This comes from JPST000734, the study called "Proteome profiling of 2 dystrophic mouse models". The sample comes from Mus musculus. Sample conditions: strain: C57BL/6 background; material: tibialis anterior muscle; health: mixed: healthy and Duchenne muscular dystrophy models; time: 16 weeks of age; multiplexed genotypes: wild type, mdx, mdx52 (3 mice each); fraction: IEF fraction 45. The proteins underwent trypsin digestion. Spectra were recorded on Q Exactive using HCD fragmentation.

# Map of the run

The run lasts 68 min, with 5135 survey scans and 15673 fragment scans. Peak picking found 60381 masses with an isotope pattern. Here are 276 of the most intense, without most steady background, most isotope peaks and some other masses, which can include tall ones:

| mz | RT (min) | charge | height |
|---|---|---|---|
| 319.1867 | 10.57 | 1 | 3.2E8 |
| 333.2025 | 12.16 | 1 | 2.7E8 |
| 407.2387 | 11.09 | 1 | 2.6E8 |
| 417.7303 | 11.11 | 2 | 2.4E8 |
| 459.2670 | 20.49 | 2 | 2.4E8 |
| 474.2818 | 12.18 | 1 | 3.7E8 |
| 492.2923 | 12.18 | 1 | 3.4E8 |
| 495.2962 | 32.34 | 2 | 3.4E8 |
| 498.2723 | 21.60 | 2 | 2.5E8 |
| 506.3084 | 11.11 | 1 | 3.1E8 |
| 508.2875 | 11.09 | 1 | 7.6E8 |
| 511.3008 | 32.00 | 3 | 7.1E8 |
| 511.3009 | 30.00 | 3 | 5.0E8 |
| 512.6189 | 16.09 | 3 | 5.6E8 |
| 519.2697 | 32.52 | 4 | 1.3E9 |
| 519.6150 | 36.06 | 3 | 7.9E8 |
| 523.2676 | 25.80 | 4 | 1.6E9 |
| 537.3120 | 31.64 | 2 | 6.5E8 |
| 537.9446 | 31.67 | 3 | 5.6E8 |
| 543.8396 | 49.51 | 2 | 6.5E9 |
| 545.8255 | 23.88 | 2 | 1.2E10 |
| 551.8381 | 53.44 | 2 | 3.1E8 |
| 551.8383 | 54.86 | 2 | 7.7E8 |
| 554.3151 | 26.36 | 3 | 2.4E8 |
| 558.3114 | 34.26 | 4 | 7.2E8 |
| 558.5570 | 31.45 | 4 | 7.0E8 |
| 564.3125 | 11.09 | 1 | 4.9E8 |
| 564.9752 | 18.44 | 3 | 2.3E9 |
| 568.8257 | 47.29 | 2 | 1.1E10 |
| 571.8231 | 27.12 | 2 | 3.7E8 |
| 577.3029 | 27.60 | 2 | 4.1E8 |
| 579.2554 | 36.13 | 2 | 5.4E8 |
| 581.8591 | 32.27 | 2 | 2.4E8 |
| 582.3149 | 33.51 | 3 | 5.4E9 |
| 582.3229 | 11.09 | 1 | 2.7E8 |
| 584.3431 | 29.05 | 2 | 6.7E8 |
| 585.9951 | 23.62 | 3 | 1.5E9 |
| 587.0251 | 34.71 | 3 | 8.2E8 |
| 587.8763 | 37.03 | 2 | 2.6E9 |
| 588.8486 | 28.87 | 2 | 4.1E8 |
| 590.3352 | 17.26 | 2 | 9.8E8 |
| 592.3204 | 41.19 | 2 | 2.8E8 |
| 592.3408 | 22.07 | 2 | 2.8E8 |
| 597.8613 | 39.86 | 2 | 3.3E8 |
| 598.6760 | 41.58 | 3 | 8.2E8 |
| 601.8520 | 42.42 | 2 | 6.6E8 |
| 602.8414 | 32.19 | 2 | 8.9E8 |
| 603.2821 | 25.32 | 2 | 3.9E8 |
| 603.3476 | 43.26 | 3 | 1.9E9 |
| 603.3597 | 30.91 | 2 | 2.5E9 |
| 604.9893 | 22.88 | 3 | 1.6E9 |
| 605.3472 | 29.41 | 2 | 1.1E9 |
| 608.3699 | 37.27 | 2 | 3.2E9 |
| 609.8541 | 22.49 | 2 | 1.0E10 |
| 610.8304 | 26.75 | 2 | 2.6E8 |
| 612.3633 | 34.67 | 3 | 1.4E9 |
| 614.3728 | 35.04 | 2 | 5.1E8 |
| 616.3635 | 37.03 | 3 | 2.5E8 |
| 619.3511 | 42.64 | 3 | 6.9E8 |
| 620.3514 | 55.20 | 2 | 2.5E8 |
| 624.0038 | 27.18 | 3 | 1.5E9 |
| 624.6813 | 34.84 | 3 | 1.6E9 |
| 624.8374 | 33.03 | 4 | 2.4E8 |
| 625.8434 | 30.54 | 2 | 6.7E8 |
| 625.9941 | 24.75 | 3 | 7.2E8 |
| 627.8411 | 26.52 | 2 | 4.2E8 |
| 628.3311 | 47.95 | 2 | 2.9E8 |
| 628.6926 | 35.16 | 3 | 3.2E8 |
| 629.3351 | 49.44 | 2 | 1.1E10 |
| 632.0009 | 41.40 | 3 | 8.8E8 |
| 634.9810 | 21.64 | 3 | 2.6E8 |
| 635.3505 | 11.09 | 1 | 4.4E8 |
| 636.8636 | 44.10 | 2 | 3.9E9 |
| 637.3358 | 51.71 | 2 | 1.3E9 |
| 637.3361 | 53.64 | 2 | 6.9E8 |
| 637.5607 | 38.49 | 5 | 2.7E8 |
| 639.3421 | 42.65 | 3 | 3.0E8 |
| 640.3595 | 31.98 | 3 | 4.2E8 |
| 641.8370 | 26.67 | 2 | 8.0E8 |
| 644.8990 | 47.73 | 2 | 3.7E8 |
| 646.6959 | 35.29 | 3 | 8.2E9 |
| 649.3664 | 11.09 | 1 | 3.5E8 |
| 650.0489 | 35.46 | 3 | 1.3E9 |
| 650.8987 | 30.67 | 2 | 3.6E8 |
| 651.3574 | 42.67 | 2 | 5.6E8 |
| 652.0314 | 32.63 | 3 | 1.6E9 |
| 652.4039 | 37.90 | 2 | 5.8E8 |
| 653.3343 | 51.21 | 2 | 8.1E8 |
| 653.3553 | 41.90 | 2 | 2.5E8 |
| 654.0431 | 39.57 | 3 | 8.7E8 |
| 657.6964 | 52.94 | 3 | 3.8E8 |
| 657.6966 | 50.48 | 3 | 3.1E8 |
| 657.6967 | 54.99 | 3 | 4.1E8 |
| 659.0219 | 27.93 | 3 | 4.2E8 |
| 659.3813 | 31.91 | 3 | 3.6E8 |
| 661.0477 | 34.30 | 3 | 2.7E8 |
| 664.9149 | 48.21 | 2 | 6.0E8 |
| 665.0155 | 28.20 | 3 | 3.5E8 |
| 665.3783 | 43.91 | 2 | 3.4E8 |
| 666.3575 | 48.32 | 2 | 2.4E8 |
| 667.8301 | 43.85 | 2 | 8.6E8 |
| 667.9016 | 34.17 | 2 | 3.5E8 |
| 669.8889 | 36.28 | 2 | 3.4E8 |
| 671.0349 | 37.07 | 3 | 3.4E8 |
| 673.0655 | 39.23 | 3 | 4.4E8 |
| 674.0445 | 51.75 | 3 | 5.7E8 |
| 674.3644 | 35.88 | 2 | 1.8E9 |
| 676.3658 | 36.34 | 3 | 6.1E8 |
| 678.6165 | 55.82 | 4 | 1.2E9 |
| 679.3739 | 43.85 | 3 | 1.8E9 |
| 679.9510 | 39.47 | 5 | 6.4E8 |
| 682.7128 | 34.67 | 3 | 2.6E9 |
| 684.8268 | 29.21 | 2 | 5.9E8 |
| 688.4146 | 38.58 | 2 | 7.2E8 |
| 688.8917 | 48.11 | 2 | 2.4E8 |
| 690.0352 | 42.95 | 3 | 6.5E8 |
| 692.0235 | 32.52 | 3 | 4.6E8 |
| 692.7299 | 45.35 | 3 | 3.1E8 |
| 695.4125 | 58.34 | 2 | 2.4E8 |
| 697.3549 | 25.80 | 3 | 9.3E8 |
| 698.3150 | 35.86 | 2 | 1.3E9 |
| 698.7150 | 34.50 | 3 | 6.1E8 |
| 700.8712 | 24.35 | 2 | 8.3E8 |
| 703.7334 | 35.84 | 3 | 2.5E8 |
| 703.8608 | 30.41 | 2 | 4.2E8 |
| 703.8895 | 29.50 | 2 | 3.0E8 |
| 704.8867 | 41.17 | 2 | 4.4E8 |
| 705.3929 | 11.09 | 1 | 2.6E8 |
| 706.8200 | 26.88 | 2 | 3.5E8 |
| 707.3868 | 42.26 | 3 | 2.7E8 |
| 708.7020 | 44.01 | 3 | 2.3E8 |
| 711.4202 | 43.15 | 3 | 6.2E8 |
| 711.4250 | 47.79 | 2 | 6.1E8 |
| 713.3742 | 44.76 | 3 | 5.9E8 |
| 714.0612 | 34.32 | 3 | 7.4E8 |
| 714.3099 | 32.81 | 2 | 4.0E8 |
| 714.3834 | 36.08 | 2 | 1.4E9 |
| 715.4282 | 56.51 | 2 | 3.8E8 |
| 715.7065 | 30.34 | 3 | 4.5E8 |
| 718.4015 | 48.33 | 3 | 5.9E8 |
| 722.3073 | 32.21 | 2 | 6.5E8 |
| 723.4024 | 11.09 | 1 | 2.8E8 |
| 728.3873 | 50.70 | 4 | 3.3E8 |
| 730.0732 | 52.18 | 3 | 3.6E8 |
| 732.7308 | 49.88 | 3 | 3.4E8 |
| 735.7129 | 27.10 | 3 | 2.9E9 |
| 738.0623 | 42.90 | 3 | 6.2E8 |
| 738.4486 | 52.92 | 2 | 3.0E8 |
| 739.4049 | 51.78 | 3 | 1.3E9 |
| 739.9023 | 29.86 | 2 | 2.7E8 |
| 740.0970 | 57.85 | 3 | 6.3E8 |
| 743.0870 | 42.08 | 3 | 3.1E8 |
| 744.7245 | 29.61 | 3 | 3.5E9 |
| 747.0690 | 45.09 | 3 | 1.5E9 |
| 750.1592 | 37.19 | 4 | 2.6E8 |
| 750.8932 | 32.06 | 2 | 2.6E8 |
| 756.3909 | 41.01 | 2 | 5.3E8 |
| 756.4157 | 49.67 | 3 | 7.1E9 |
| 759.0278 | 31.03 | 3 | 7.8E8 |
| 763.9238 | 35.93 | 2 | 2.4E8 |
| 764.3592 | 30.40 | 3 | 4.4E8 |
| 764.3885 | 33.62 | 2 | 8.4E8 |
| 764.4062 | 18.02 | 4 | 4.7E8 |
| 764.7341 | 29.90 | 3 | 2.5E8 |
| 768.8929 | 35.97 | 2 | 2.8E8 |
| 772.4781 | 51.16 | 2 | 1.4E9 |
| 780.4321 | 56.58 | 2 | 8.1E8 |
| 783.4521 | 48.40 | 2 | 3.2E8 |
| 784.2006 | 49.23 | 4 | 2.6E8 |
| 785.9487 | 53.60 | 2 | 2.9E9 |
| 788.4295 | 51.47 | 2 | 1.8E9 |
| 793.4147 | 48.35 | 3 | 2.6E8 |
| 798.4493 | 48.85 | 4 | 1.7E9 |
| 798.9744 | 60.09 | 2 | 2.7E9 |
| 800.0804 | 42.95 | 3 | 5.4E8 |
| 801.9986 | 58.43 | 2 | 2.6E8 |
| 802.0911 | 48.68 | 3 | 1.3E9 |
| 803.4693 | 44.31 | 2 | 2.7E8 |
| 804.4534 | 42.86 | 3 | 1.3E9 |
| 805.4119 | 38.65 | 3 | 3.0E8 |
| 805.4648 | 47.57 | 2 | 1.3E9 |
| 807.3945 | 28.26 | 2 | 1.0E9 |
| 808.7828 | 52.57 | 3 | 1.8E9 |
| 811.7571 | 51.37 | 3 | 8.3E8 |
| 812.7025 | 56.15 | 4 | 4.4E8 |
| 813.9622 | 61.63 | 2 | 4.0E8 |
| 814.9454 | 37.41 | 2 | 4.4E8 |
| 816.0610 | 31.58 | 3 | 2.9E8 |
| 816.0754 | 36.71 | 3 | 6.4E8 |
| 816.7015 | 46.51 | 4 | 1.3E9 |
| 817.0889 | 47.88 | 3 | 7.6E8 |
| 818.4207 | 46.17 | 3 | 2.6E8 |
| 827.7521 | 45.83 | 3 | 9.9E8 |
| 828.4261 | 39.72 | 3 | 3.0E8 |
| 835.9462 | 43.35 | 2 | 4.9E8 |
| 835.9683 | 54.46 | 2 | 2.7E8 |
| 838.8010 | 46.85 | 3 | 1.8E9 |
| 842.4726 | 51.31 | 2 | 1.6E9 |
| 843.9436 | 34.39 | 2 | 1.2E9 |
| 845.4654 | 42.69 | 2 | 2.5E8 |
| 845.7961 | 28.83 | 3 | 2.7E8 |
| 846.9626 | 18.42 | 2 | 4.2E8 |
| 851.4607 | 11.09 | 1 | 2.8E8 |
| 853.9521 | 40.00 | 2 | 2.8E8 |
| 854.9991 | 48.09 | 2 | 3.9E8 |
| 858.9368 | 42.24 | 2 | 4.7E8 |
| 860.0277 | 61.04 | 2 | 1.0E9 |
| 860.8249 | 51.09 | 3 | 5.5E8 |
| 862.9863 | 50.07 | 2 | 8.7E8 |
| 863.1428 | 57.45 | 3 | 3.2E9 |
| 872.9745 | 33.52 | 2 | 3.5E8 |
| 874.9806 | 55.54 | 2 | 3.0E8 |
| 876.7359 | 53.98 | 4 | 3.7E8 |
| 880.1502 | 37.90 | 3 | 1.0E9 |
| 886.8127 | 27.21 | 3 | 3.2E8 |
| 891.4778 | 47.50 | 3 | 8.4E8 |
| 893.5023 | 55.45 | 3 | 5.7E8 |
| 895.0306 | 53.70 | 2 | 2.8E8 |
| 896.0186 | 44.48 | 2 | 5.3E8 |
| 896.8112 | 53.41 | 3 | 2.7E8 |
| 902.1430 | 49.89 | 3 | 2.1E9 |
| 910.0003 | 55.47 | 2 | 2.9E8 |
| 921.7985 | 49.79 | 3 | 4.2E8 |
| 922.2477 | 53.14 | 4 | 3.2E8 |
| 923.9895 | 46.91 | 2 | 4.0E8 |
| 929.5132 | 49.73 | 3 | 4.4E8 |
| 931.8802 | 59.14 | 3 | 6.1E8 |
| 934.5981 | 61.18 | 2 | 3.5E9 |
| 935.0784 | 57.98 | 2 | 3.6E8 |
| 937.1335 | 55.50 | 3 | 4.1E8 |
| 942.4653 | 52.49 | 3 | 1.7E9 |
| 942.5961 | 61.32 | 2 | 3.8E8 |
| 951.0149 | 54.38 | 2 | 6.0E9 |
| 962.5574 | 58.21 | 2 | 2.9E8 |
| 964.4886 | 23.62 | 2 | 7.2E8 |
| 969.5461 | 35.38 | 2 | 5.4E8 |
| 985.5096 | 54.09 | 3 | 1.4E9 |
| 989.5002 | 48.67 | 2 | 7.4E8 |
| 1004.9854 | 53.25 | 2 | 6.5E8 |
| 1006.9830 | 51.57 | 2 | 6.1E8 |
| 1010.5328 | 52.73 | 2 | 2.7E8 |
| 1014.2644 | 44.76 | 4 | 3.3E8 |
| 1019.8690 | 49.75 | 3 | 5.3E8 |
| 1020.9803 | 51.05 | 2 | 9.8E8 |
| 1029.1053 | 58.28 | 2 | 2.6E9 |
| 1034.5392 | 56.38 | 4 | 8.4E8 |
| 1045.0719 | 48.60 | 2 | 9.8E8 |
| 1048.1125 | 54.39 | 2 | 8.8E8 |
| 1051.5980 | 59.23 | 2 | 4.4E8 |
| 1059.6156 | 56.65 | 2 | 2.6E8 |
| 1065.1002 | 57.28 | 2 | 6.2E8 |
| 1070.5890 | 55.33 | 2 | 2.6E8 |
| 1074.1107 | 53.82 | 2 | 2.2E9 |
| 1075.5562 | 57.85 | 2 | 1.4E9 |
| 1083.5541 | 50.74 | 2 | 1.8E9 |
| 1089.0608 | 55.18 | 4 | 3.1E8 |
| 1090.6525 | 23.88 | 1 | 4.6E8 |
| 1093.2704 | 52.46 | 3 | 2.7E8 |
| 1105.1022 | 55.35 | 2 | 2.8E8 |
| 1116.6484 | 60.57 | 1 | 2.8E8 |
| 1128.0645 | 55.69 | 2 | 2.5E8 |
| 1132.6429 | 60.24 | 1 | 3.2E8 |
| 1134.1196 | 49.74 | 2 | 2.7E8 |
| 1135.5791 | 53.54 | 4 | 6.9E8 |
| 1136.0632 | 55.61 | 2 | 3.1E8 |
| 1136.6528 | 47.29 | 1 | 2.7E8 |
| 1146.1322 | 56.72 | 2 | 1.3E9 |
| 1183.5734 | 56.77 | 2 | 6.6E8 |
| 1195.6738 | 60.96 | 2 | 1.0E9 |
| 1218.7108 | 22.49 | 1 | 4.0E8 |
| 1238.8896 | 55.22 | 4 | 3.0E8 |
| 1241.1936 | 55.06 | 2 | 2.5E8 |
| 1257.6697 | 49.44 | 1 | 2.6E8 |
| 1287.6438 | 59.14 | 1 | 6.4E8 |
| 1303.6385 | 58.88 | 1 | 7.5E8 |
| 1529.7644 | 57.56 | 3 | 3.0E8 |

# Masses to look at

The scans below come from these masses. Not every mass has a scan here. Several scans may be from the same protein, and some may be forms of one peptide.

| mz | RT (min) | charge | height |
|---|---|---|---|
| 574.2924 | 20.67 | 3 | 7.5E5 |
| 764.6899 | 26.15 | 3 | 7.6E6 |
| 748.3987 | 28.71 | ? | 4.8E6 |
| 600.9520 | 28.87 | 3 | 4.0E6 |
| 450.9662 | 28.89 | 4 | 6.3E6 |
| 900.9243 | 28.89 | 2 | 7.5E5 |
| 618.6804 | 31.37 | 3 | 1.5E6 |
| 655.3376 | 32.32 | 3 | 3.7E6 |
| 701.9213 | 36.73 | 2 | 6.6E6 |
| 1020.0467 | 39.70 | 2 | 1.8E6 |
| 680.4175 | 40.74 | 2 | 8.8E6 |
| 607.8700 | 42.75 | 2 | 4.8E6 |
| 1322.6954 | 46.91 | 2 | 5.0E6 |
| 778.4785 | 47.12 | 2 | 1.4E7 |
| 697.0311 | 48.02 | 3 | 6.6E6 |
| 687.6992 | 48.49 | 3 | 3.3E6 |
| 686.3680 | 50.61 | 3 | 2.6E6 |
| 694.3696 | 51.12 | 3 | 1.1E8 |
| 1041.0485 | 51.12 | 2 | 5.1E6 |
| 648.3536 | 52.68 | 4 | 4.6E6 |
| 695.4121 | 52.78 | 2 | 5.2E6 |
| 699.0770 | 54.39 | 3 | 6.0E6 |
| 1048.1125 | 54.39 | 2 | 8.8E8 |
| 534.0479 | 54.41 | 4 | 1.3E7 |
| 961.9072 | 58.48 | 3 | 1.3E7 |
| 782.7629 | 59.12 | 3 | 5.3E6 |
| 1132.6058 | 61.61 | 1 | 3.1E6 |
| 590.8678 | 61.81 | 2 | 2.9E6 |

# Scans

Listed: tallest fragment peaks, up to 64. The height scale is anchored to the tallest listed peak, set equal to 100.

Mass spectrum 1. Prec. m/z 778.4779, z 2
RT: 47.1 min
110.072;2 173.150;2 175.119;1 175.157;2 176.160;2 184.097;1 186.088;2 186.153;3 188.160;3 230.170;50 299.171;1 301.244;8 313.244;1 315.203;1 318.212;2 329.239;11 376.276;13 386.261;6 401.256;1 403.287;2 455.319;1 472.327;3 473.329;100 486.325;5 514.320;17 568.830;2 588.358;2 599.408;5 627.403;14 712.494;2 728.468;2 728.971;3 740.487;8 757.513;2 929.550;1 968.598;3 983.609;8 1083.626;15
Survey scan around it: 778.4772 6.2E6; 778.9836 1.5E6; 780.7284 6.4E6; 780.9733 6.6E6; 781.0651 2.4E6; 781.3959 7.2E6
Assignment: (+229.16)-VGQLLK(+100.02)DPK(+229.16)
Reliability: 0.90
Protein: ATP synthase peripheral stalk subunit OSCP, mitochondrial (Atp5po, Q9DB20)
Marked peaks:
376.276 y1
473.329 y2
588.358 y3
929.550 y5
329.239 b1
386.261 b2
514.320 b3
627.403 b4
740.487 b5
968.598 b6
1083.626 b7
455.319 y2-H2O
301.244 a1
486.325 a3
599.408 a4
712.494 a5
186.088 internal GQ
299.171 internal GQL
230.170 intact tag

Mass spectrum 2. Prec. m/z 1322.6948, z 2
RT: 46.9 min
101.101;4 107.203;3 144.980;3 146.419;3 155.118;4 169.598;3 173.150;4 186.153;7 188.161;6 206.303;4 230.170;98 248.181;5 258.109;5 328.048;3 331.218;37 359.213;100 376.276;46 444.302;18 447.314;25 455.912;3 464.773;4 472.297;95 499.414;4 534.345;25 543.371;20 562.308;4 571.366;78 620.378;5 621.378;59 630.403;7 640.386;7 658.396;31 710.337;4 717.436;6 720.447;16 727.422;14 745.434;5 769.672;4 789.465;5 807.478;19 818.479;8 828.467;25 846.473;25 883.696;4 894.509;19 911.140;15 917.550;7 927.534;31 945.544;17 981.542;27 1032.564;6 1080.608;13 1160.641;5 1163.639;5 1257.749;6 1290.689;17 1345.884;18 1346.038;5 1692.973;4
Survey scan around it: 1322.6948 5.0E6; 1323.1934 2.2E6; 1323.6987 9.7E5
Assignment: (+229.16)-ELVSSTVSGAQEM(+15.99)VSSSVSSAK(+229.16)
Reliability: 0.99
Protein: Perilipin-3 (Plin3, Q9DBG5)
Marked peaks:
376.276 y1
447.314 y2
534.345 y3
621.378 y4
720.447 y5
807.478 y6
894.509 y7
981.542 y8
1080.608 y9
359.213 b1
472.297 b2
571.366 b3
658.396 b4
745.434 b5
846.473 b6
945.544 b7
1160.641 b10
789.465 y6-H2O
640.386 b4-H2O
727.422 b5-H2O
828.467 b6-H2O
927.534 b7-H2O
331.218 a1
444.302 a2
543.371 a3
630.403 a4
717.436 a5
818.479 a6
917.550 a7
1290.689 prec-CH4SO++
258.109 internal QE
230.170 intact tag

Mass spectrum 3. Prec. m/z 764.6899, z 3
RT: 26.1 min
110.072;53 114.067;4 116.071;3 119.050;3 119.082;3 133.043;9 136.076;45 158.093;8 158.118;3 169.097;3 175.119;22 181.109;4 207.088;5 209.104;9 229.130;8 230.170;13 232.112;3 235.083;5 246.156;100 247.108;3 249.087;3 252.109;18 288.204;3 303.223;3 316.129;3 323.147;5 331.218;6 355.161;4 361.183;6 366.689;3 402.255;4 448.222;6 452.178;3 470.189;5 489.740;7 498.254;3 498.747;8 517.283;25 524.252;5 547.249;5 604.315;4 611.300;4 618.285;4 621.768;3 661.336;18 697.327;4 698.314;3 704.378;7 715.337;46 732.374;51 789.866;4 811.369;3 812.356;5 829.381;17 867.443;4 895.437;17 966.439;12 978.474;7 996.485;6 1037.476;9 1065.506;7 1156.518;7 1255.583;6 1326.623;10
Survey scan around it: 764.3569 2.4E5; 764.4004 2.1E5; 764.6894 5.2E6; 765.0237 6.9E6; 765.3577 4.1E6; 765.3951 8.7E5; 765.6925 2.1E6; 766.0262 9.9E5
Assignment: (+229.16)-TADSGAYTC(+57.02)VAHNPAGEDAR
Reliability: 0.99
Protein: Hemicentin-2 (Hmcn2, A2AJ76)
Marked peaks:
175.119 y1
246.156 y2
361.183 y3
547.249 y5
618.285 y6
715.337 y7
829.381 y8
966.439 y9
1037.476 y10
331.218 b1
402.255 b2
517.283 b3
604.315 b4
661.336 b5
732.374 b6
895.437 b7
996.485 b8
1156.518 b9
1255.583 b10
1326.623 b11
158.093 y1-NH3
229.130 y2-NH3
697.327 y7-H2O
698.314 y7-NH3
811.369 y8-H2O
812.356 y8-NH3
978.474 b8-H2O
303.223 a1
704.378 a6
867.443 a7
169.097 internal PA
181.109 internal AH-CO
209.104 internal AH
252.109 internal HN
323.147 internal AHN
355.161 internal PAGE
470.189 internal PAGED
110.072 immonium H
133.043 immonium C(cam)
136.076 immonium Y
230.170 intact tag

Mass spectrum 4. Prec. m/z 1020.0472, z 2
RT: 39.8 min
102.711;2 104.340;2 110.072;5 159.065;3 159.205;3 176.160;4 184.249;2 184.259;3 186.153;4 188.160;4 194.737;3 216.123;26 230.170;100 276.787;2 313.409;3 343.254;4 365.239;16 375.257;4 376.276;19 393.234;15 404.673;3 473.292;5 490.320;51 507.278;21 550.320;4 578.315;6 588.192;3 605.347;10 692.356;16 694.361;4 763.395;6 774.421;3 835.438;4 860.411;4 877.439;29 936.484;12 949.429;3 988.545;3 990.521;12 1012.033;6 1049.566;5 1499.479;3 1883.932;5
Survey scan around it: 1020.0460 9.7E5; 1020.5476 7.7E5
Assignment: (+229.16)-YNANANIITTEDNK(+229.16)
Reliability: 0.99
Protein: Filamin-A-interacting protein 1 (Filip1, Q9CS72)
Marked peaks:
376.276 y1
490.320 y2
605.347 y3
835.438 y5
936.484 y6
1049.566 y7
393.234 b1
507.278 b2
578.315 b3
692.356 b4
763.395 b5
877.439 b6
990.521 b7
473.292 y2-NH3
860.411 b6-NH3
365.239 a1
550.320 a3
230.170 intact tag

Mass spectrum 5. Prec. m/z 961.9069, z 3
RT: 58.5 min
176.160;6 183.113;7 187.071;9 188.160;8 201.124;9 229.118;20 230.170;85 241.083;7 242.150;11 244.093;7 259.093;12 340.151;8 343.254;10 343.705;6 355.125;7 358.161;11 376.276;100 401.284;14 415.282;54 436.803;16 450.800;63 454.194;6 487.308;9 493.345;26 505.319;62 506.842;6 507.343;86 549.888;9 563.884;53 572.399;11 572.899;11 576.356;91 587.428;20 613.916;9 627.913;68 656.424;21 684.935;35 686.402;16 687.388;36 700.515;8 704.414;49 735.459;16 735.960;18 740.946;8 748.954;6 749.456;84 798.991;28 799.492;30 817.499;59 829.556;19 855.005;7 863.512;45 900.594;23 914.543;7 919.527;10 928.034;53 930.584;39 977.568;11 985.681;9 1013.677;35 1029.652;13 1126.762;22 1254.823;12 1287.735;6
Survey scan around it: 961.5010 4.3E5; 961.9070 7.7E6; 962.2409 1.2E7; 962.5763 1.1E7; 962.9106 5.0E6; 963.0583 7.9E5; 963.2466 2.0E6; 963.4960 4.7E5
Assignment: (+229.16)-K(+229.16)LEALLQGGEVEEVILQAEK(+229.16)
Reliability: 0.99
Protein: NADH dehydrogenase [ubiquinone] 1 alpha subcomplex subunit 5 (Ndufa5, Q9CPP6)
Marked peaks:
376.276 y1
505.319 y2
576.356 y3
704.414 y4
817.499 y5
930.584 y6
1029.652 y7
1287.735 y9
587.428 b1
700.515 b2
829.556 b3
415.282 b3++
900.594 b4
450.800 b4++
1013.677 b5
507.343 b5++
1126.762 b6
563.884 b6++
1254.823 b7
627.913 b7++
656.424 b8++
684.935 b9++
749.456 b10++
798.991 b11++
863.512 b12++
928.034 b13++
977.568 b14++
487.308 y2-H2O
686.402 y4-H2O
687.388 y4-NH3
343.705 y4-H2O++
799.492 y5-H2O
740.946 b10-NH3++
855.005 b12-NH3++
919.527 b13-NH3++
985.681 a5
187.071 internal GE
201.124 internal EV-CO
229.118 internal EV
241.083 internal EE-H2O
242.150 internal LQ
244.093 internal GGE
259.093 internal EE
340.151 internal EVE-H2O
358.161 internal EVE
230.170 intact tag

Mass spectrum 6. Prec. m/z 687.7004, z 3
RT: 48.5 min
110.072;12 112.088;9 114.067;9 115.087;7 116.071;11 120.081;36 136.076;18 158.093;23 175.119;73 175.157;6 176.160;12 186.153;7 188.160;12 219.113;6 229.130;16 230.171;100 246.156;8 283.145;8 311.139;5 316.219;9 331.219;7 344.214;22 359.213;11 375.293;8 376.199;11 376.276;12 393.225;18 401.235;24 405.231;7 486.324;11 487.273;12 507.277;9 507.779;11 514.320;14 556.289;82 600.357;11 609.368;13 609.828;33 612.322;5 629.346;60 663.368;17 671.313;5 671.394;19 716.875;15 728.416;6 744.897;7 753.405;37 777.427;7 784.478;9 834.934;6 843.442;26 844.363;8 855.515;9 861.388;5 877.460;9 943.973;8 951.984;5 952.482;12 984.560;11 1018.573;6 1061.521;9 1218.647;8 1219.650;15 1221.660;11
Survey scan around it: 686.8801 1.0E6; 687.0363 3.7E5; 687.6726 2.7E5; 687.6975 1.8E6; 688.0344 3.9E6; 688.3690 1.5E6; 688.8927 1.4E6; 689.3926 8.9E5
Assignment: (+229.16)-NGIDVDK(+229.16)W(+3.99)DYFAR
Reliability: 0.90
Protein: Deoxynucleoside triphosphate triphosphohydrolase SAMHD1 (Samhd1, Q60710)
Marked peaks:
175.119 y1
246.156 y2
393.225 y3
556.289 y4
671.313 y5
861.388 y6
1218.647 y7
609.828 y7++
716.875 y9++
344.214 b1
401.235 b2
514.320 b3
629.346 b4
728.416 b5
843.442 b6
753.405 b9++
834.934 b10++
158.093 y1-NH3
229.130 y2-NH3
376.199 y3-NH3
844.363 y6-NH3
612.322 b4-NH3
744.897 b9-NH3++
316.219 a1
486.324 a3
219.113 internal FA
283.145 internal YF-CO
311.139 internal YF
663.368 internal DK(+229.16)W(+3.99)
112.088 immonium R-NH3
120.081 immonium F
136.076 immonium Y
230.171 intact tag

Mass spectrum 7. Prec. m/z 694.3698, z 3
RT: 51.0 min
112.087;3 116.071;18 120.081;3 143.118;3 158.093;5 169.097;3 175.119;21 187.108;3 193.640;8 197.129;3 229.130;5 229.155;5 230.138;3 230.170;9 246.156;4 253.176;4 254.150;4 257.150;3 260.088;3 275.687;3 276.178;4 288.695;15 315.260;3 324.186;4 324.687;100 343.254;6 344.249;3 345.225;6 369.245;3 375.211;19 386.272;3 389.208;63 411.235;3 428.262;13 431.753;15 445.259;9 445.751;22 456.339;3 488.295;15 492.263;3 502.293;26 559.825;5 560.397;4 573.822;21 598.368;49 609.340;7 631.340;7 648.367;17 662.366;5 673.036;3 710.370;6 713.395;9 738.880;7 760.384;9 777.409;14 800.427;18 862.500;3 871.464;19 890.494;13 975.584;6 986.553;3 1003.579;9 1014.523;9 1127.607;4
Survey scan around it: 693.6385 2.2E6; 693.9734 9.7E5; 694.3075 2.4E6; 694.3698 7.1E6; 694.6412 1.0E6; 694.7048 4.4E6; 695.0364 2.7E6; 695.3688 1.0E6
Assignment: (+229.16)-RFDEILE(+14.02)ASDGIM(+15.99)VAR
Reliability: 0.85
Also possible: another sequence or form - 0.15
Protein: Pyruvate kinase PKM (Pkm, P52480)
Marked peaks:
175.119 y1
246.156 y2
345.225 y3
492.263 y4
662.366 y6
386.272 b1
193.640 b1++
648.367 b3
324.687 b3++
777.409 b4
389.208 b4++
890.494 b5
445.751 b5++
1003.579 b6
502.293 b6++
573.822 b7++
609.340 b8++
710.370 b10++
738.880 b11++
158.093 y1-NH3
229.130 y2-NH3
428.262 y4-CH4SO
598.368 y6-CH4SO
713.395 y7-CH4SO
800.427 y8-CH4SO
871.464 y9-CH4SO
1014.523 y10-CH4SO
1127.607 y11-CH4SO
631.340 b3-NH3
760.384 b4-NH3
986.553 b6-NH3
862.500 a5
975.584 a6
673.036 prec-CH4SO+++
229.155 internal LE(+14.02)-CO
257.150 internal LE(+14.02)
260.088 internal SDG
112.087 immonium R-NH3
120.081 immonium F
230.170 intact tag

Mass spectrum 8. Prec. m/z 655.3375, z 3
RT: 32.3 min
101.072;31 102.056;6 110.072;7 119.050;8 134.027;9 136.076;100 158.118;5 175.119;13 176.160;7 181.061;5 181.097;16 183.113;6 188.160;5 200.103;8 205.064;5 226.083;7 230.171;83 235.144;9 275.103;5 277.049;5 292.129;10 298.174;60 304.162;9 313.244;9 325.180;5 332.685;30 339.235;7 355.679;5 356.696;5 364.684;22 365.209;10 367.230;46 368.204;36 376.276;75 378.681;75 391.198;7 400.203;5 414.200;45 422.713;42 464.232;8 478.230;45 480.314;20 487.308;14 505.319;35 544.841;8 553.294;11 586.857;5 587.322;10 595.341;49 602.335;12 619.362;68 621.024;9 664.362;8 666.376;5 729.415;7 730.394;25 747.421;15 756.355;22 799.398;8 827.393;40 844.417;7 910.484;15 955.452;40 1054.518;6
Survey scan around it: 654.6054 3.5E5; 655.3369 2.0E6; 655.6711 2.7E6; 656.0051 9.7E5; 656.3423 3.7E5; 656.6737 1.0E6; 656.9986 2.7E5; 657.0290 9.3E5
Assignment: unidentified

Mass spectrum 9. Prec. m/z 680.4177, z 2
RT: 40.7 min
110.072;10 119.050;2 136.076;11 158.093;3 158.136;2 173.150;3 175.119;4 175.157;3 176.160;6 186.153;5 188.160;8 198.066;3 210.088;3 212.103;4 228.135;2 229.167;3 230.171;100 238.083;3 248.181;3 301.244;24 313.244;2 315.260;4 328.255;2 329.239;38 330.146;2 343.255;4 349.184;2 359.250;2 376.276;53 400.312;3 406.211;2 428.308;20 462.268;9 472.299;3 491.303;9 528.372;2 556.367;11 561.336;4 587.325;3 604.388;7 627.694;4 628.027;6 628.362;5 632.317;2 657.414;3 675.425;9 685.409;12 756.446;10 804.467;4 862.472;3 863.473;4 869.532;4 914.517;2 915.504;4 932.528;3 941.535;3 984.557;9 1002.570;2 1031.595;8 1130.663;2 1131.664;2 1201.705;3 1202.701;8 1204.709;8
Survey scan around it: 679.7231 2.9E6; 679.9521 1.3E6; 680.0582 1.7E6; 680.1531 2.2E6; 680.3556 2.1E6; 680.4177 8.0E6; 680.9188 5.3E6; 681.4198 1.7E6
Assignment: (+229.16)-VVQEALDK(+229.16)
Reliability: 0.99
Protein: Phosphatidylcholine translocator ABCB4 (Abcb4, P21440) (or a close relative)
Marked peaks:
376.276 y1
491.303 y2
604.388 y3
675.425 y4
804.467 y5
932.528 y6
1031.595 y7
329.239 b1
428.308 b2
556.367 b3
685.409 b4
756.446 b5
869.532 b6
984.557 b7
359.250 y1-NH3
657.414 y4-H2O
914.517 y6-H2O
915.504 y6-NH3
301.244 a1
400.312 a2
528.372 a3
228.135 internal VQ
230.171 intact tag

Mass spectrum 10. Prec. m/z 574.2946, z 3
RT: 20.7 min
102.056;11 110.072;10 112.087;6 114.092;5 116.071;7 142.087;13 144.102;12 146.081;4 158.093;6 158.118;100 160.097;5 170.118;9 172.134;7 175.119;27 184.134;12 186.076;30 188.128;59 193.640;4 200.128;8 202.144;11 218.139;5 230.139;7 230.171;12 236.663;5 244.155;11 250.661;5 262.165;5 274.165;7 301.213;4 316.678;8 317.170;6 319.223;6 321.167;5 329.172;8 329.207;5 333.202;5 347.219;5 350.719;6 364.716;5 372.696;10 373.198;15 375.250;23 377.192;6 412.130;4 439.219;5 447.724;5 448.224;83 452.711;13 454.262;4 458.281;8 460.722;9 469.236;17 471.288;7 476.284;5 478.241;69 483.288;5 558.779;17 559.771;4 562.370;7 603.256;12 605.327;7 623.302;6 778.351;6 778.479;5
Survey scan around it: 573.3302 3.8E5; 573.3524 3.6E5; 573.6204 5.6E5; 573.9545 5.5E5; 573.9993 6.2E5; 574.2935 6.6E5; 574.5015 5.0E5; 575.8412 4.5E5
Assignment: (+229.16)-RNVESGEDELTSR
Reliability: 0.90
Protein: Serine/threonine-protein phosphatase PGAM5, mitochondrial (Pgam5, Q8BX10)
Marked peaks:
175.119 y1
476.284 y4
605.327 y5
193.640 b1++
250.661 b2++
364.716 b4++
558.779 b8++
623.302 b9++
158.093 y1-NH3
483.288 b2-NH3
102.056 immonium E
112.087 immonium R-NH3
230.171 intact tag

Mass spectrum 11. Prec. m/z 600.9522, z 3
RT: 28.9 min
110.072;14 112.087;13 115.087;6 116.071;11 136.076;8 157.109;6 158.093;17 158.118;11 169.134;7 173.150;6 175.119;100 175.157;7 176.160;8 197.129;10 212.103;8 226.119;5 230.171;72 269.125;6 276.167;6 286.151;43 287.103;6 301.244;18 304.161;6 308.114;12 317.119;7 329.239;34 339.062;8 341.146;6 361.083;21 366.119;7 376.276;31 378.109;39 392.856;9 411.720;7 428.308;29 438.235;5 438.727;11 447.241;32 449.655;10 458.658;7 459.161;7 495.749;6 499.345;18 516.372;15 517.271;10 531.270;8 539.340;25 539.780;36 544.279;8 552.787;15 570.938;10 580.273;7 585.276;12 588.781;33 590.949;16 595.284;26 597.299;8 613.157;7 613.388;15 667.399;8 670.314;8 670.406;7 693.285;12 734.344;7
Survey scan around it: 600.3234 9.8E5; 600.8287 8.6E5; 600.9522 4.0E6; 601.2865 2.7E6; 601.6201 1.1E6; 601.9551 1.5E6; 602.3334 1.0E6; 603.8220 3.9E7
Assignment: (+229.16)-VVANSPANADYQER + a calcium ion in place of two protons (+37.947 Da) (site open)
Reliability: 0.90
Protein: Isoform 2 of LIM domain-binding protein 3 (Ldb3, Q9JKS4-2) (or a close relative)
Marked peaks:
175.119 y1
304.161 y2
595.284 y4
329.239 b1
428.308 b2
499.345 b3
613.388 b4
157.109 y1-H2O
158.093 y1-NH3
286.151 y2-H2O
366.119 y5-NH3++
458.658 y7-NH3++
301.244 a1
339.062 internal NAD(+37.95)
112.087 immonium R-NH3
136.076 immonium Y
230.171 intact tag
459.161 y7-NH3++ M+1

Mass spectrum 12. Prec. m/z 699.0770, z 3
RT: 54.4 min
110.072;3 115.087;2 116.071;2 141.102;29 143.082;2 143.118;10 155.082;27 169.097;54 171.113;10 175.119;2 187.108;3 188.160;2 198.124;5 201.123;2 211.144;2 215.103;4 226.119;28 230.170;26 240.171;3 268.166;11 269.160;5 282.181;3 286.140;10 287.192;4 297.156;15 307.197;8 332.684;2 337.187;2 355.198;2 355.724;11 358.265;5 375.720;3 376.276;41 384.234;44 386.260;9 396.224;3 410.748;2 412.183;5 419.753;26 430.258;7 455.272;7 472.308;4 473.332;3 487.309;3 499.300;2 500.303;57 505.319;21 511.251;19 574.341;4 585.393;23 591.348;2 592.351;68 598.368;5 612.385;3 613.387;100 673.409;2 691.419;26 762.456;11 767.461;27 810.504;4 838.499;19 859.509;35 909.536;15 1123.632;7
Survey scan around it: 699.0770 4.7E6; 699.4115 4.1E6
Assignment: (+229.16)-GVNLPGAAVDLPAVSEK(+229.16)
Reliability: 0.99
Protein: Pyruvate kinase PKM (Pkm, P52480)
Marked peaks:
376.276 y1
505.319 y2
592.351 y3
691.419 y4
762.456 y5
859.509 y6
430.258 y6++
287.192 b1
386.260 b2
500.303 b3
613.387 b4
767.461 b6
838.499 b7
909.536 b8
1123.632 b10
487.309 y2-H2O
574.341 y3-H2O
673.409 y4-H2O
358.265 a2
472.308 a3
585.393 a4
810.504 a7
115.087 internal AA-CO
141.102 internal PA-CO
143.082 internal AA
143.118 internal AV-CO
155.082 internal PG
169.097 internal PA
171.113 internal AV
187.108 internal VS
211.144 internal LP
215.103 internal VD
226.119 internal PGA
268.166 internal LPG
282.181 internal LPA
286.140 internal AVD
297.156 internal PGAA
355.198 internal PAVS
396.224 internal PGAAV
511.251 internal PGAAVD
230.170 intact tag

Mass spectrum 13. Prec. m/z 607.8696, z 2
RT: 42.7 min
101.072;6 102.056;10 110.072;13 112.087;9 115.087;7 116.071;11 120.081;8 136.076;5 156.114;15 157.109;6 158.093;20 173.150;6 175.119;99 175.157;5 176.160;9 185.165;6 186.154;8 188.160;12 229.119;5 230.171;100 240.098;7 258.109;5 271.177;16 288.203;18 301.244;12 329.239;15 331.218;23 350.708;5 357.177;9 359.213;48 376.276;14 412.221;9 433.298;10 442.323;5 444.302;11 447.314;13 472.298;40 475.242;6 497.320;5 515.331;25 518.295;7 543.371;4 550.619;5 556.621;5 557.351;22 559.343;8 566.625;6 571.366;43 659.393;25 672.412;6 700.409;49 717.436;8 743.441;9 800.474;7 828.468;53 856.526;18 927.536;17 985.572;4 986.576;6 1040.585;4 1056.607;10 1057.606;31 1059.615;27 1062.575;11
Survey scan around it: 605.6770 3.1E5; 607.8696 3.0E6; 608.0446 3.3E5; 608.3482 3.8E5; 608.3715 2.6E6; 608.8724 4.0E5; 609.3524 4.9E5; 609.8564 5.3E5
Assignment: (+229.16)-EIVEQVIR
Reliability: 0.99
Protein: Hydroxylysine kinase (Hykk, Q5U5V2)
Marked peaks:
175.119 y1
288.203 y2
515.331 y4
743.441 y6
856.526 y7
359.213 b1
472.298 b2
571.366 b3
700.409 b4
828.468 b5
927.536 b6
157.109 y1-H2O
158.093 y1-NH3
271.177 y2-NH3
497.320 y4-H2O
331.218 a1
444.302 a2
543.371 a3
672.412 a4
800.474 a5
229.119 internal VE
240.098 internal EQ-H2O
258.109 internal EQ
357.177 internal VEQ
101.072 immonium Q
102.056 immonium E
112.087 immonium R-NH3
230.171 intact tag

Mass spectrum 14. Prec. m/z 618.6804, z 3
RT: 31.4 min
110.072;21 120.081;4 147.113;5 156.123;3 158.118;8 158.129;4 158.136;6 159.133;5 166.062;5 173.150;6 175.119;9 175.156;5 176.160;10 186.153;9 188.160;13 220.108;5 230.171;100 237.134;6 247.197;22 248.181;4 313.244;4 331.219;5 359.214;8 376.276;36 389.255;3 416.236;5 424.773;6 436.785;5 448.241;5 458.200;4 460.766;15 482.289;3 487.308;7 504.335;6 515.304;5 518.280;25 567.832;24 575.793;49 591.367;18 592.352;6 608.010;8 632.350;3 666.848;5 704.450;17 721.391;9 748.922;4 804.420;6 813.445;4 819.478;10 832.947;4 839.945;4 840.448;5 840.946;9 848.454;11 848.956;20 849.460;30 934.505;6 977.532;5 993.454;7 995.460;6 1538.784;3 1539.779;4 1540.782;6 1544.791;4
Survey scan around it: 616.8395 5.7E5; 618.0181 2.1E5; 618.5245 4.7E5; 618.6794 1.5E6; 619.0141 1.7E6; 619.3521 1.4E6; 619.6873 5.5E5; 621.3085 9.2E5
Assignment: (+229.16)-W(+31.99)K(+229.16)DDDISQK(+229.16)
Reliability: 0.90
Protein: Holocytochrome c-type synthase (Hccs, P53702)
Marked peaks:
376.276 y1
504.335 y2
591.367 y3
704.450 y4
819.478 y5
934.505 y6
448.241 b1
460.766 b3++
518.280 b4++
575.793 b5++
487.308 y2-NH3
666.848 b7-H2O++
230.171 intact tag

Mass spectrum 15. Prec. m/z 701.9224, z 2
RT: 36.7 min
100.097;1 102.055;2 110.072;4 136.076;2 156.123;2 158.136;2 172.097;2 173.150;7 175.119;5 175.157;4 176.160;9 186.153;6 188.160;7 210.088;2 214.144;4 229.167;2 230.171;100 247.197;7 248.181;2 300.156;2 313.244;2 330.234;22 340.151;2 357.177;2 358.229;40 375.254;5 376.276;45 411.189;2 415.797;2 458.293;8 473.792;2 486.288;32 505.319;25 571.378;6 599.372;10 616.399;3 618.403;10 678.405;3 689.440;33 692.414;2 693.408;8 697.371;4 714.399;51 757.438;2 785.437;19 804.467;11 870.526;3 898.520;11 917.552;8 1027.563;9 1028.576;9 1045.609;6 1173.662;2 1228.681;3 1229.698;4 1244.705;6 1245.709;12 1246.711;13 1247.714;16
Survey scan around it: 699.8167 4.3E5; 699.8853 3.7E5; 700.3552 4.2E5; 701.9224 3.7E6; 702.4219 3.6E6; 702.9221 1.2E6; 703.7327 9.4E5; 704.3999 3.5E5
Assignment: (+229.16)-QQLDAIEK(+229.16)
Reliability: 0.99
Protein: Coiled-coil domain-containing protein 91 (Ccdc91, Q9D8L5)
Marked peaks:
376.276 y1
505.319 y2
618.403 y3
689.440 y4
804.467 y5
917.552 y6
1045.609 y7
358.229 b1
486.288 b2
599.372 b3
714.399 b4
785.437 b5
898.520 b6
1027.563 b7
1028.576 y7-NH3
697.371 b4-NH3
330.234 a1
458.293 a2
571.378 a3
757.438 a5
870.526 a6
693.408 prec-NH3++
300.156 internal LDA
357.177 internal QLD
102.055 immonium E
230.171 intact tag

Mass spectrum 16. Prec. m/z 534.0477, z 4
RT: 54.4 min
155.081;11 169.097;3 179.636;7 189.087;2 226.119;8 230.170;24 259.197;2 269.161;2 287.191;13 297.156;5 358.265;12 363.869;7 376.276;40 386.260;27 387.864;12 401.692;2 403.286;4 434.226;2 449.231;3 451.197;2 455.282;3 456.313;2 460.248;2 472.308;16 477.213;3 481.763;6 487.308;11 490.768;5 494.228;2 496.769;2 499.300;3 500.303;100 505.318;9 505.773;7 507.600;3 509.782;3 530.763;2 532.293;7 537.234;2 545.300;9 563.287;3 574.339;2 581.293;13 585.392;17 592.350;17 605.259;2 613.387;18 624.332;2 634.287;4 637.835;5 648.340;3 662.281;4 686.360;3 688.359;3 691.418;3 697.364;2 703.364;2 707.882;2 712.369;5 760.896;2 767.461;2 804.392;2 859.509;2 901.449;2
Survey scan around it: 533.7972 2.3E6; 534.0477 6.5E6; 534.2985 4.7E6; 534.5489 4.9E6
Compared with scan 12, the neutral mass is about 37.95 Da heavier. The peaks in common include that scan's b3, b4, b6, y1, y2, y3, y4 and y6.
Assignment: (+229.16)-GVNLPGAAVDLPAVSEK(+229.16) and a calcium ion in place of two protons (+37.947 Da), position not fixed by the fragments
Reliability: 0.90
Protein: Pyruvate kinase PKM (Pkm, P52480)
Marked peaks:
376.276 y1
505.318 y2
592.350 y3
691.418 y4
859.509 y6
563.287 y8++
648.340 y10++
712.369 y12++
760.896 y13++
287.191 b1
386.260 b2
500.303 b3
613.387 b4
767.461 b6
487.308 y2-H2O
574.339 y3-H2O
703.364 y12-H2O++
259.197 a1
358.265 a2
472.308 a3
585.392 a4
155.081 internal PG
169.097 internal PA
226.119 internal PGA
297.156 internal PGAA
230.170 intact tag

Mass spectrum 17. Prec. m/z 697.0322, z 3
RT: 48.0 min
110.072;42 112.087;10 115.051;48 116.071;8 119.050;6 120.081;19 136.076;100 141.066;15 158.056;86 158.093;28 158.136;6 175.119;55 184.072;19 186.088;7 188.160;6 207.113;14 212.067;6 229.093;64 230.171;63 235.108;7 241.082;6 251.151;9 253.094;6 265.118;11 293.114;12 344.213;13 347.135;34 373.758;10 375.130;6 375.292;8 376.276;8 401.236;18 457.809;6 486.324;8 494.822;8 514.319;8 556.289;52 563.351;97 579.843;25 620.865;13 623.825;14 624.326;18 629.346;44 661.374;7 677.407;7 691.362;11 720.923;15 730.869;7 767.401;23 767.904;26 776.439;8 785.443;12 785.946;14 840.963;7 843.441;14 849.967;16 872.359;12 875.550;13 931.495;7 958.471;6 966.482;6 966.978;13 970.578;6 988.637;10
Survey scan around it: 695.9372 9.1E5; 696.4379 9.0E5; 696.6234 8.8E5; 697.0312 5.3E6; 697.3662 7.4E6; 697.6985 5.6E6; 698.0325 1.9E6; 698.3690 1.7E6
Compared with scan 6, this peptide measures about 28.00 Da heavier. The peaks in common include scan 6's b1, b2, b3, b4, b6, y1 and y4. Shifted by that mass, divided by the ion's charge: scan 6's b9++ to 767.401, y7++ to 623.825, y9++ to 730.869.
Assignment: (+229.16)-NGIDVDK(+229.16)W(+31.99)DYFAR
Reliability: 0.90
Protein: Deoxynucleoside triphosphate triphosphohydrolase SAMHD1 (Samhd1, Q60710)
Marked peaks:
175.119 y1
556.289 y4
623.825 y7++
730.869 y9++
344.213 b1
401.236 b2
514.319 b3
629.346 b4
843.441 b6
767.401 b9++
158.093 y1-NH3
872.359 y6-NH3
486.324 a3
691.362 internal DK(+229.16)W(+31.99)
112.087 immonium R-NH3
120.081 immonium F
136.076 immonium Y
230.171 intact tag
624.326 y7++ M+1
767.904 b9++ M+1

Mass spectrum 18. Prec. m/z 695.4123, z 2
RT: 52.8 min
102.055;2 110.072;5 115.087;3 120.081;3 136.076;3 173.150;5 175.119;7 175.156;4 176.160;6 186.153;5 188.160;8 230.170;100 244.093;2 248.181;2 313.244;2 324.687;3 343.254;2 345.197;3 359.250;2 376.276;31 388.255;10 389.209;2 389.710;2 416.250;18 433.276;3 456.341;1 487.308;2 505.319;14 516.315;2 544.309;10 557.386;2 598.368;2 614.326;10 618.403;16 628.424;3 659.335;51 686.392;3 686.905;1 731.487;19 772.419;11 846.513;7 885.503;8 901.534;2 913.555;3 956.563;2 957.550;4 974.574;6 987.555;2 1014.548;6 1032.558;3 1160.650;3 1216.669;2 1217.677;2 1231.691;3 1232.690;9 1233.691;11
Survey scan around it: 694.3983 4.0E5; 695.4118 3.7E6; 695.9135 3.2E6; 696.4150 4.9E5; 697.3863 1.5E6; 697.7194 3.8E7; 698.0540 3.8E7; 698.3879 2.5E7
Assignment: (+229.16)-WQDILEK(+229.16)
Reliability: 0.80
Also possible: (+229.16)-WQDIIEK(+229.16) - 0.20
Leucine and isoleucine cannot be told apart here.
Protein: Dystonin (Dst, Q91ZU6) (or a close relative)
Marked peaks for the first candidate:
376.276 y1
505.319 y2
618.403 y3
731.487 y4
846.513 y5
974.574 y6
416.250 b1
544.309 b2
659.335 b3
772.419 b4
885.503 b5
1014.548 b6
359.250 y1-NH3
487.308 y2-H2O
956.563 y6-H2O
957.550 y6-NH3
388.255 a1
516.315 a2
244.093 internal QD
102.055 immonium E
230.170 intact tag

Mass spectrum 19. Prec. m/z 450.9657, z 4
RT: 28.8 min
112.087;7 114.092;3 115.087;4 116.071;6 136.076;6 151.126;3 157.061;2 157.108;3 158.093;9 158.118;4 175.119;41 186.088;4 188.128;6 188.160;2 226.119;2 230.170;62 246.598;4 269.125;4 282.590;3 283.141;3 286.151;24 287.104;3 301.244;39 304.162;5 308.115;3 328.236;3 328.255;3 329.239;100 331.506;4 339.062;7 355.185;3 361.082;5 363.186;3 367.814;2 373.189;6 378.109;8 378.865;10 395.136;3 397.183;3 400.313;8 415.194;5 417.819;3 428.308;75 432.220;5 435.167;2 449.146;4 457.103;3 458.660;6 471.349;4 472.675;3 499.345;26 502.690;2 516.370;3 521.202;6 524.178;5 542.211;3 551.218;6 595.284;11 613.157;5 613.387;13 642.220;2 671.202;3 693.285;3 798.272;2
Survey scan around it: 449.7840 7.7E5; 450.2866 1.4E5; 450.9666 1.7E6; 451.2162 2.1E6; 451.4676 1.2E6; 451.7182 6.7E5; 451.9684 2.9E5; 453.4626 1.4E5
The same neutral mass as scan 11, in a different charge state and at about the same time. Shared peaks include that scan's b1, b2, b3, b4, y1, y2 and y4.
Assignment: (+229.16)-VVANSPANADYQER plus a calcium ion in place of two protons (+37.947 Da), site not determined
Reliability: 0.90
Protein: Isoform 2 of LIM domain-binding protein 3 (Ldb3, Q9JKS4-2) (or a close relative)
Marked peaks:
175.119 y1
304.162 y2
432.220 y3
595.284 y4
502.690 y8++
551.218 y9++
329.239 b1
428.308 b2
499.345 b3
613.387 b4
157.108 y1-H2O
158.093 y1-NH3
286.151 y2-H2O
415.194 y3-NH3
458.660 y7-NH3++
542.211 y9-H2O++
301.244 a1
400.313 a2
471.349 a3
186.088 internal AN
283.141 internal PAN
339.062 internal NAD(+37.95)
112.087 immonium R-NH3
136.076 immonium Y
230.170 intact tag

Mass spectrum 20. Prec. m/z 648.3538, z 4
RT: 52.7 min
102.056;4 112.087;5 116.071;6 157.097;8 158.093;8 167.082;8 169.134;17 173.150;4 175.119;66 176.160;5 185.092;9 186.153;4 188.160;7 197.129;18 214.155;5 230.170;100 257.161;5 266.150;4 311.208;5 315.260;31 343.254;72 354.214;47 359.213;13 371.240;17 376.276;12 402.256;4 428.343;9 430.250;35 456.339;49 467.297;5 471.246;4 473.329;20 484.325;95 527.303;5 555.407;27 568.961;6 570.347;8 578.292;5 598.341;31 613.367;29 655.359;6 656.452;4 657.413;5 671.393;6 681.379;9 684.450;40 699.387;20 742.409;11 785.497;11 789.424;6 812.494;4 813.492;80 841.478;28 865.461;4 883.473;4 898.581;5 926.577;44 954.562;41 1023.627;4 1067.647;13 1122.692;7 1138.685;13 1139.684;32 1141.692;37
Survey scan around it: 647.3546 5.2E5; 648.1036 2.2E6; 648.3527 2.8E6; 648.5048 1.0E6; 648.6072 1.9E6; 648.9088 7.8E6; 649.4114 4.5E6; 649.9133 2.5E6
Assignment: (+229.16)-EAPQVSINARSQRFSQGVEVR selected as M+3
Reliability: 0.35
Also possible: (+229.16)-EAPQVSIN(+0.98)ARSQRFSQGVEVR selected as M+2 - 0.25; (+229.16)-EAPQVSINARSQ(+0.98)RFSQGVEVR selected as M+2 - 0.10; (+229.16)-EAPQVSINARSQRFSQ(+0.98)GVEVR selected as M+2 - 0.05; another sequence or form - 0.25
A deamidated peptide is hard to tell from a heavier isotope of the unmodified one.
Protein: Hemicentin-2 (Hmcn2, A2AJ76), if the peptide is right
Marked peaks for the first candidate:
175.119 y1
359.213 b1
430.250 b2
527.303 b3
655.359 b4
158.093 y1-NH3
257.161 y2-NH3
865.461 y15-NH3++
402.256 a2
102.056 immonium E
112.087 immonium R-NH3
230.170 intact tag

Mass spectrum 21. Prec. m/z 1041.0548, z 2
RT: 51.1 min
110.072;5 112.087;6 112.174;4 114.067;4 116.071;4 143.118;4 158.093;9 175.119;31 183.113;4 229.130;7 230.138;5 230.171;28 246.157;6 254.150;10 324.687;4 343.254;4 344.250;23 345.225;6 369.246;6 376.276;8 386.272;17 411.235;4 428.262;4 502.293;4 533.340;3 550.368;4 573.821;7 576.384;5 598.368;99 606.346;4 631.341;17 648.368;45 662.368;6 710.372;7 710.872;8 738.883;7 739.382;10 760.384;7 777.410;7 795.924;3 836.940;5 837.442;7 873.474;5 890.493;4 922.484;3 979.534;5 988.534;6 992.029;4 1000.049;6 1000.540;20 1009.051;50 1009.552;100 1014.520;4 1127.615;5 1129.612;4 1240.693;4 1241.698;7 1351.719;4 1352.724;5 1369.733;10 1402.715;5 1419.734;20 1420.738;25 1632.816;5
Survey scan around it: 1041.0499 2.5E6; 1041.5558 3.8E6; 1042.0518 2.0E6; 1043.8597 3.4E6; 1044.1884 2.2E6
Same neutral mass as scan 7, at another charge and at about the same time. The peaks in common include scan 7's b4, b5, b10++, b11++, y1, y2, y3 and y6.
Assignment: (+229.16)-RFDEILE(+14.02)ASDGIM(+15.99)VAR
Reliability: 0.90
Protein: Pyruvate kinase PKM (Pkm, P52480)
Marked peaks:
175.119 y1
246.157 y2
345.225 y3
662.368 y6
386.272 b1
533.340 b2
648.368 b3
777.410 b4
890.493 b5
1419.734 b10
710.372 b10++
738.883 b11++
158.093 y1-NH3
229.130 y2-NH3
428.262 y4-CH4SO
598.368 y6-CH4SO
1014.520 y10-CH4SO
1127.615 y11-CH4SO
1240.693 y12-CH4SO
1369.733 y13-CH4SO
631.341 b3-NH3
760.384 b4-NH3
873.474 b5-NH3
1129.612 b7-NH3
1402.715 b10-NH3
1009.051 prec-CH4SO++
112.087 immonium R-NH3
230.171 intact tag
710.872 b10++ M+1
739.382 b11++ M+1
1009.552 prec-CH4SO++ M+1
1420.738 b10 M+1

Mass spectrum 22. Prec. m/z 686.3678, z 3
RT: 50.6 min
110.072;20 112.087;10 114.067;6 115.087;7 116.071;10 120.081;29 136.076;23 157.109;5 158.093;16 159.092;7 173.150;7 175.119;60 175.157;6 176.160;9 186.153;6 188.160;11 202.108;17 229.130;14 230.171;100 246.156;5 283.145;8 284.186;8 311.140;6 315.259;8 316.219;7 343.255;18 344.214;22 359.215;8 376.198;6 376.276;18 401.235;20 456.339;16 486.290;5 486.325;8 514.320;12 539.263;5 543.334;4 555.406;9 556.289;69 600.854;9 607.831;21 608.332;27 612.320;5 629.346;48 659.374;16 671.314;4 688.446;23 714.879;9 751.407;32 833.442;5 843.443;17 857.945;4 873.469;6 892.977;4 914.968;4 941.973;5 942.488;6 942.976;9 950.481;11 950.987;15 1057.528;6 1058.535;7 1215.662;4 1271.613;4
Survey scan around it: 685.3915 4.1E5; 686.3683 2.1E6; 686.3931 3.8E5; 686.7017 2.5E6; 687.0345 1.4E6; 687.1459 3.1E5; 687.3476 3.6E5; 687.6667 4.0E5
Relative to scan 6, the neutral mass is about 4.00 Da lighter. Shared peaks include scan 6's b2, b3, b4, b6, y1, y2, y4 and y5. Shifted by that mass, divided by the ion's charge: that scan's b9++ to 751.407, y7++ to 607.831, y9++ to 714.879.
Assignment: (+229.16)-NGIDVDK(+229.16)WDYFAR
Reliability: 0.99
Protein: Deoxynucleoside triphosphate triphosphohydrolase SAMHD1 (Samhd1, Q60710)
Marked peaks:
175.119 y1
246.156 y2
556.289 y4
671.314 y5
607.831 y7++
714.879 y9++
344.214 b1
401.235 b2
514.320 b3
629.346 b4
843.443 b6
600.854 b7++
751.407 b9++
157.109 y1-H2O
158.093 y1-NH3
229.130 y2-NH3
376.198 y3-NH3
539.263 y4-NH3
612.320 b4-NH3
316.219 a1
486.325 a3
283.145 internal YF-CO
311.140 internal YF
659.374 internal DK(+229.16)W
112.087 immonium R-NH3
120.081 immonium F
136.076 immonium Y
159.092 immonium W
230.171 intact tag
608.332 y7++ M+1

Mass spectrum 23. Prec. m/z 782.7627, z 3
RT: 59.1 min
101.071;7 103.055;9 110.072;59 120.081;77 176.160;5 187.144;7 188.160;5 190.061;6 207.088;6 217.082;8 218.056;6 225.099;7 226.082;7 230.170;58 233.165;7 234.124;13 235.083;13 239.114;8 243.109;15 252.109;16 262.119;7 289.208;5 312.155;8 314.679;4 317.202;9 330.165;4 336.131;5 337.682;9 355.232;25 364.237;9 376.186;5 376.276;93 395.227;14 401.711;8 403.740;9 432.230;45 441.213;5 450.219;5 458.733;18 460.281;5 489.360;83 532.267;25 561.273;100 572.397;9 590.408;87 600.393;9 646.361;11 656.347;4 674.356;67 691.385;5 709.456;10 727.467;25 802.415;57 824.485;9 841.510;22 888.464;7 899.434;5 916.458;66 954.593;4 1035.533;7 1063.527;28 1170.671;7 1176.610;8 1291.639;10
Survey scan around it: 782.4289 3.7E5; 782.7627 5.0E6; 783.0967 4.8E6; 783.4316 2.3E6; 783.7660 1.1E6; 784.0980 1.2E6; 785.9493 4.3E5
Assignment: (+229.16)-SDEIQNFIDTLNHTLK(+229.16)
Reliability: 0.99
Protein: FSD1-like protein (Fsd1l, Q8BYN5)
Marked peaks:
376.276 y1
489.360 y2
590.408 y3
727.467 y4
364.237 y4++
841.510 y5
954.593 y6
1170.671 y8
317.202 b1
432.230 b2
561.273 b3
674.356 b4
802.415 b5
916.458 b6
1063.527 b7
1176.610 b8
1291.639 b9
572.397 y3-H2O
709.456 y4-H2O
355.232 y4-H2O++
824.485 y5-NH3
656.347 b4-H2O
899.434 b6-NH3
289.208 a1
646.361 a4
888.464 a6
1035.533 a7
217.082 internal DT
234.124 internal NF-CO
239.114 internal HT
243.109 internal QN
252.109 internal NH
262.119 internal NF
312.155 internal IDT-H2O
330.165 internal IDT
376.186 internal FID
101.071 immonium Q
110.072 immonium H
120.081 immonium F
230.170 intact tag

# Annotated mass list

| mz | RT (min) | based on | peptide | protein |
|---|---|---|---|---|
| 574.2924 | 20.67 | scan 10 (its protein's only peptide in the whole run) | (+229.16)-RNVESGEDELTSR | Pgam5 (rests on one peptide) |
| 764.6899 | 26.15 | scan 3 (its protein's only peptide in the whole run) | (+229.16)-TADSGAYTC(+57.02)VAHNPAGEDAR | Hmcn2 (rests on one peptide) |
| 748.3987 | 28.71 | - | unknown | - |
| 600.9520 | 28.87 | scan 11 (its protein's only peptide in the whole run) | (+229.16)-VVANSPANADYQER with a calcium ion in place of two protons (+37.947 Da) (unlocalised) | Ldb3 (or a close relative) (rests on one peptide) |
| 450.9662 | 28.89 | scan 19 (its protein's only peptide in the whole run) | (+229.16)-VVANSPANADYQER + a calcium ion in place of two protons (+37.947 Da) (site open) | Ldb3 (or a close relative) (rests on one peptide) |
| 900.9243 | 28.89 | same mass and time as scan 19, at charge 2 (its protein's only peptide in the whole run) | (+229.16)-VVANSPANADYQER, carrying a calcium ion in place of two protons (+37.947 Da) at an undetermined site | Ldb3 (or a close relative) (rests on one peptide) |
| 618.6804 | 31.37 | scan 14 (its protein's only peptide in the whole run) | (+229.16)-W(+31.99)K(+229.16)DDDISQK(+229.16) | Hccs (rests on one peptide) |
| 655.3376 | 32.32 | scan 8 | unknown | - |
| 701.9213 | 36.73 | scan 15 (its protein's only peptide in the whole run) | (+229.16)-QQLDAIEK(+229.16) | Ccdc91 (rests on one peptide) |
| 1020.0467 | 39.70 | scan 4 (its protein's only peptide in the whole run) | (+229.16)-YNANANIITTEDNK(+229.16) | Filip1 (rests on one peptide) |
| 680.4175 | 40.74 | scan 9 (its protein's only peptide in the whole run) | (+229.16)-VVQEALDK(+229.16) | Abcb4 (or a close relative) (rests on one peptide) |
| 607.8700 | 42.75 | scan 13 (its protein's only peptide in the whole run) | (+229.16)-EIVEQVIR | Hykk (rests on one peptide) |
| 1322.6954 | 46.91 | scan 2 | (+229.16)-ELVSSTVSGAQEM(+15.99)VSSSVSSAK(+229.16) | Plin3 |
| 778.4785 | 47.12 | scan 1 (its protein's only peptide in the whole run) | (+229.16)-VGQLLK(+100.02)DPK(+229.16) | Atp5po (rests on one peptide) |
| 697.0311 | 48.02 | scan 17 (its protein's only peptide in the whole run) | (+229.16)-NGIDVDK(+229.16)W(+31.99)DYFAR | Samhd1 (rests on one peptide) |
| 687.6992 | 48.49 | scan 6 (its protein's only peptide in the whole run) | (+229.16)-NGIDVDK(+229.16)W(+3.99)DYFAR | Samhd1 (rests on one peptide) |
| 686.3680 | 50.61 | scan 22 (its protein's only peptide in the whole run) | (+229.16)-NGIDVDK(+229.16)WDYFAR | Samhd1 (rests on one peptide) |
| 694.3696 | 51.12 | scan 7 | (+229.16)-RFDEILE(+14.02)ASDGIM(+15.99)VAR | Pkm |
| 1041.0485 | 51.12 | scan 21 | (+229.16)-RFDEILE(+14.02)ASDGIM(+15.99)VAR | Pkm |
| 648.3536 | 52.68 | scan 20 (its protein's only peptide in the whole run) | (+229.16)-EAPQVSINARSQRFSQGVEVR selected as M+3 (only a guess) | Hmcn2, if the peptide is right (rests on one peptide) |
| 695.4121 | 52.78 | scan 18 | (+229.16)-WQDILEK(+229.16) (I or L uncertain) | Dst (or a close relative) |
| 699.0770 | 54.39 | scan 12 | (+229.16)-GVNLPGAAVDLPAVSEK(+229.16) | Pkm |
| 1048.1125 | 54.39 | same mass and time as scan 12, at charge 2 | (+229.16)-GVNLPGAAVDLPAVSEK(+229.16) | Pkm |
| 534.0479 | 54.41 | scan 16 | (+229.16)-GVNLPGAAVDLPAVSEK(+229.16), carrying a calcium ion in place of two protons (+37.947 Da) at an undetermined site | Pkm |
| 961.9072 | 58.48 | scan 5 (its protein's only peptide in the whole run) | (+229.16)-K(+229.16)LEALLQGGEVEEVILQAEK(+229.16) | Ndufa5 (rests on one peptide) |
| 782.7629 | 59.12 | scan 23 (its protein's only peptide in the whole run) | (+229.16)-SDEIQNFIDTLNHTLK(+229.16) | Fsd1l (rests on one peptide) |
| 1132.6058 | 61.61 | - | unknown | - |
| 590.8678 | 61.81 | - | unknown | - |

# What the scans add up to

- Scans 7, 12, 16 and 21: 2 peptides of Pyruvate kinase PKM (Pkm, P52480). These scans cover residues 208-224 and 279-294 of its 531 residues.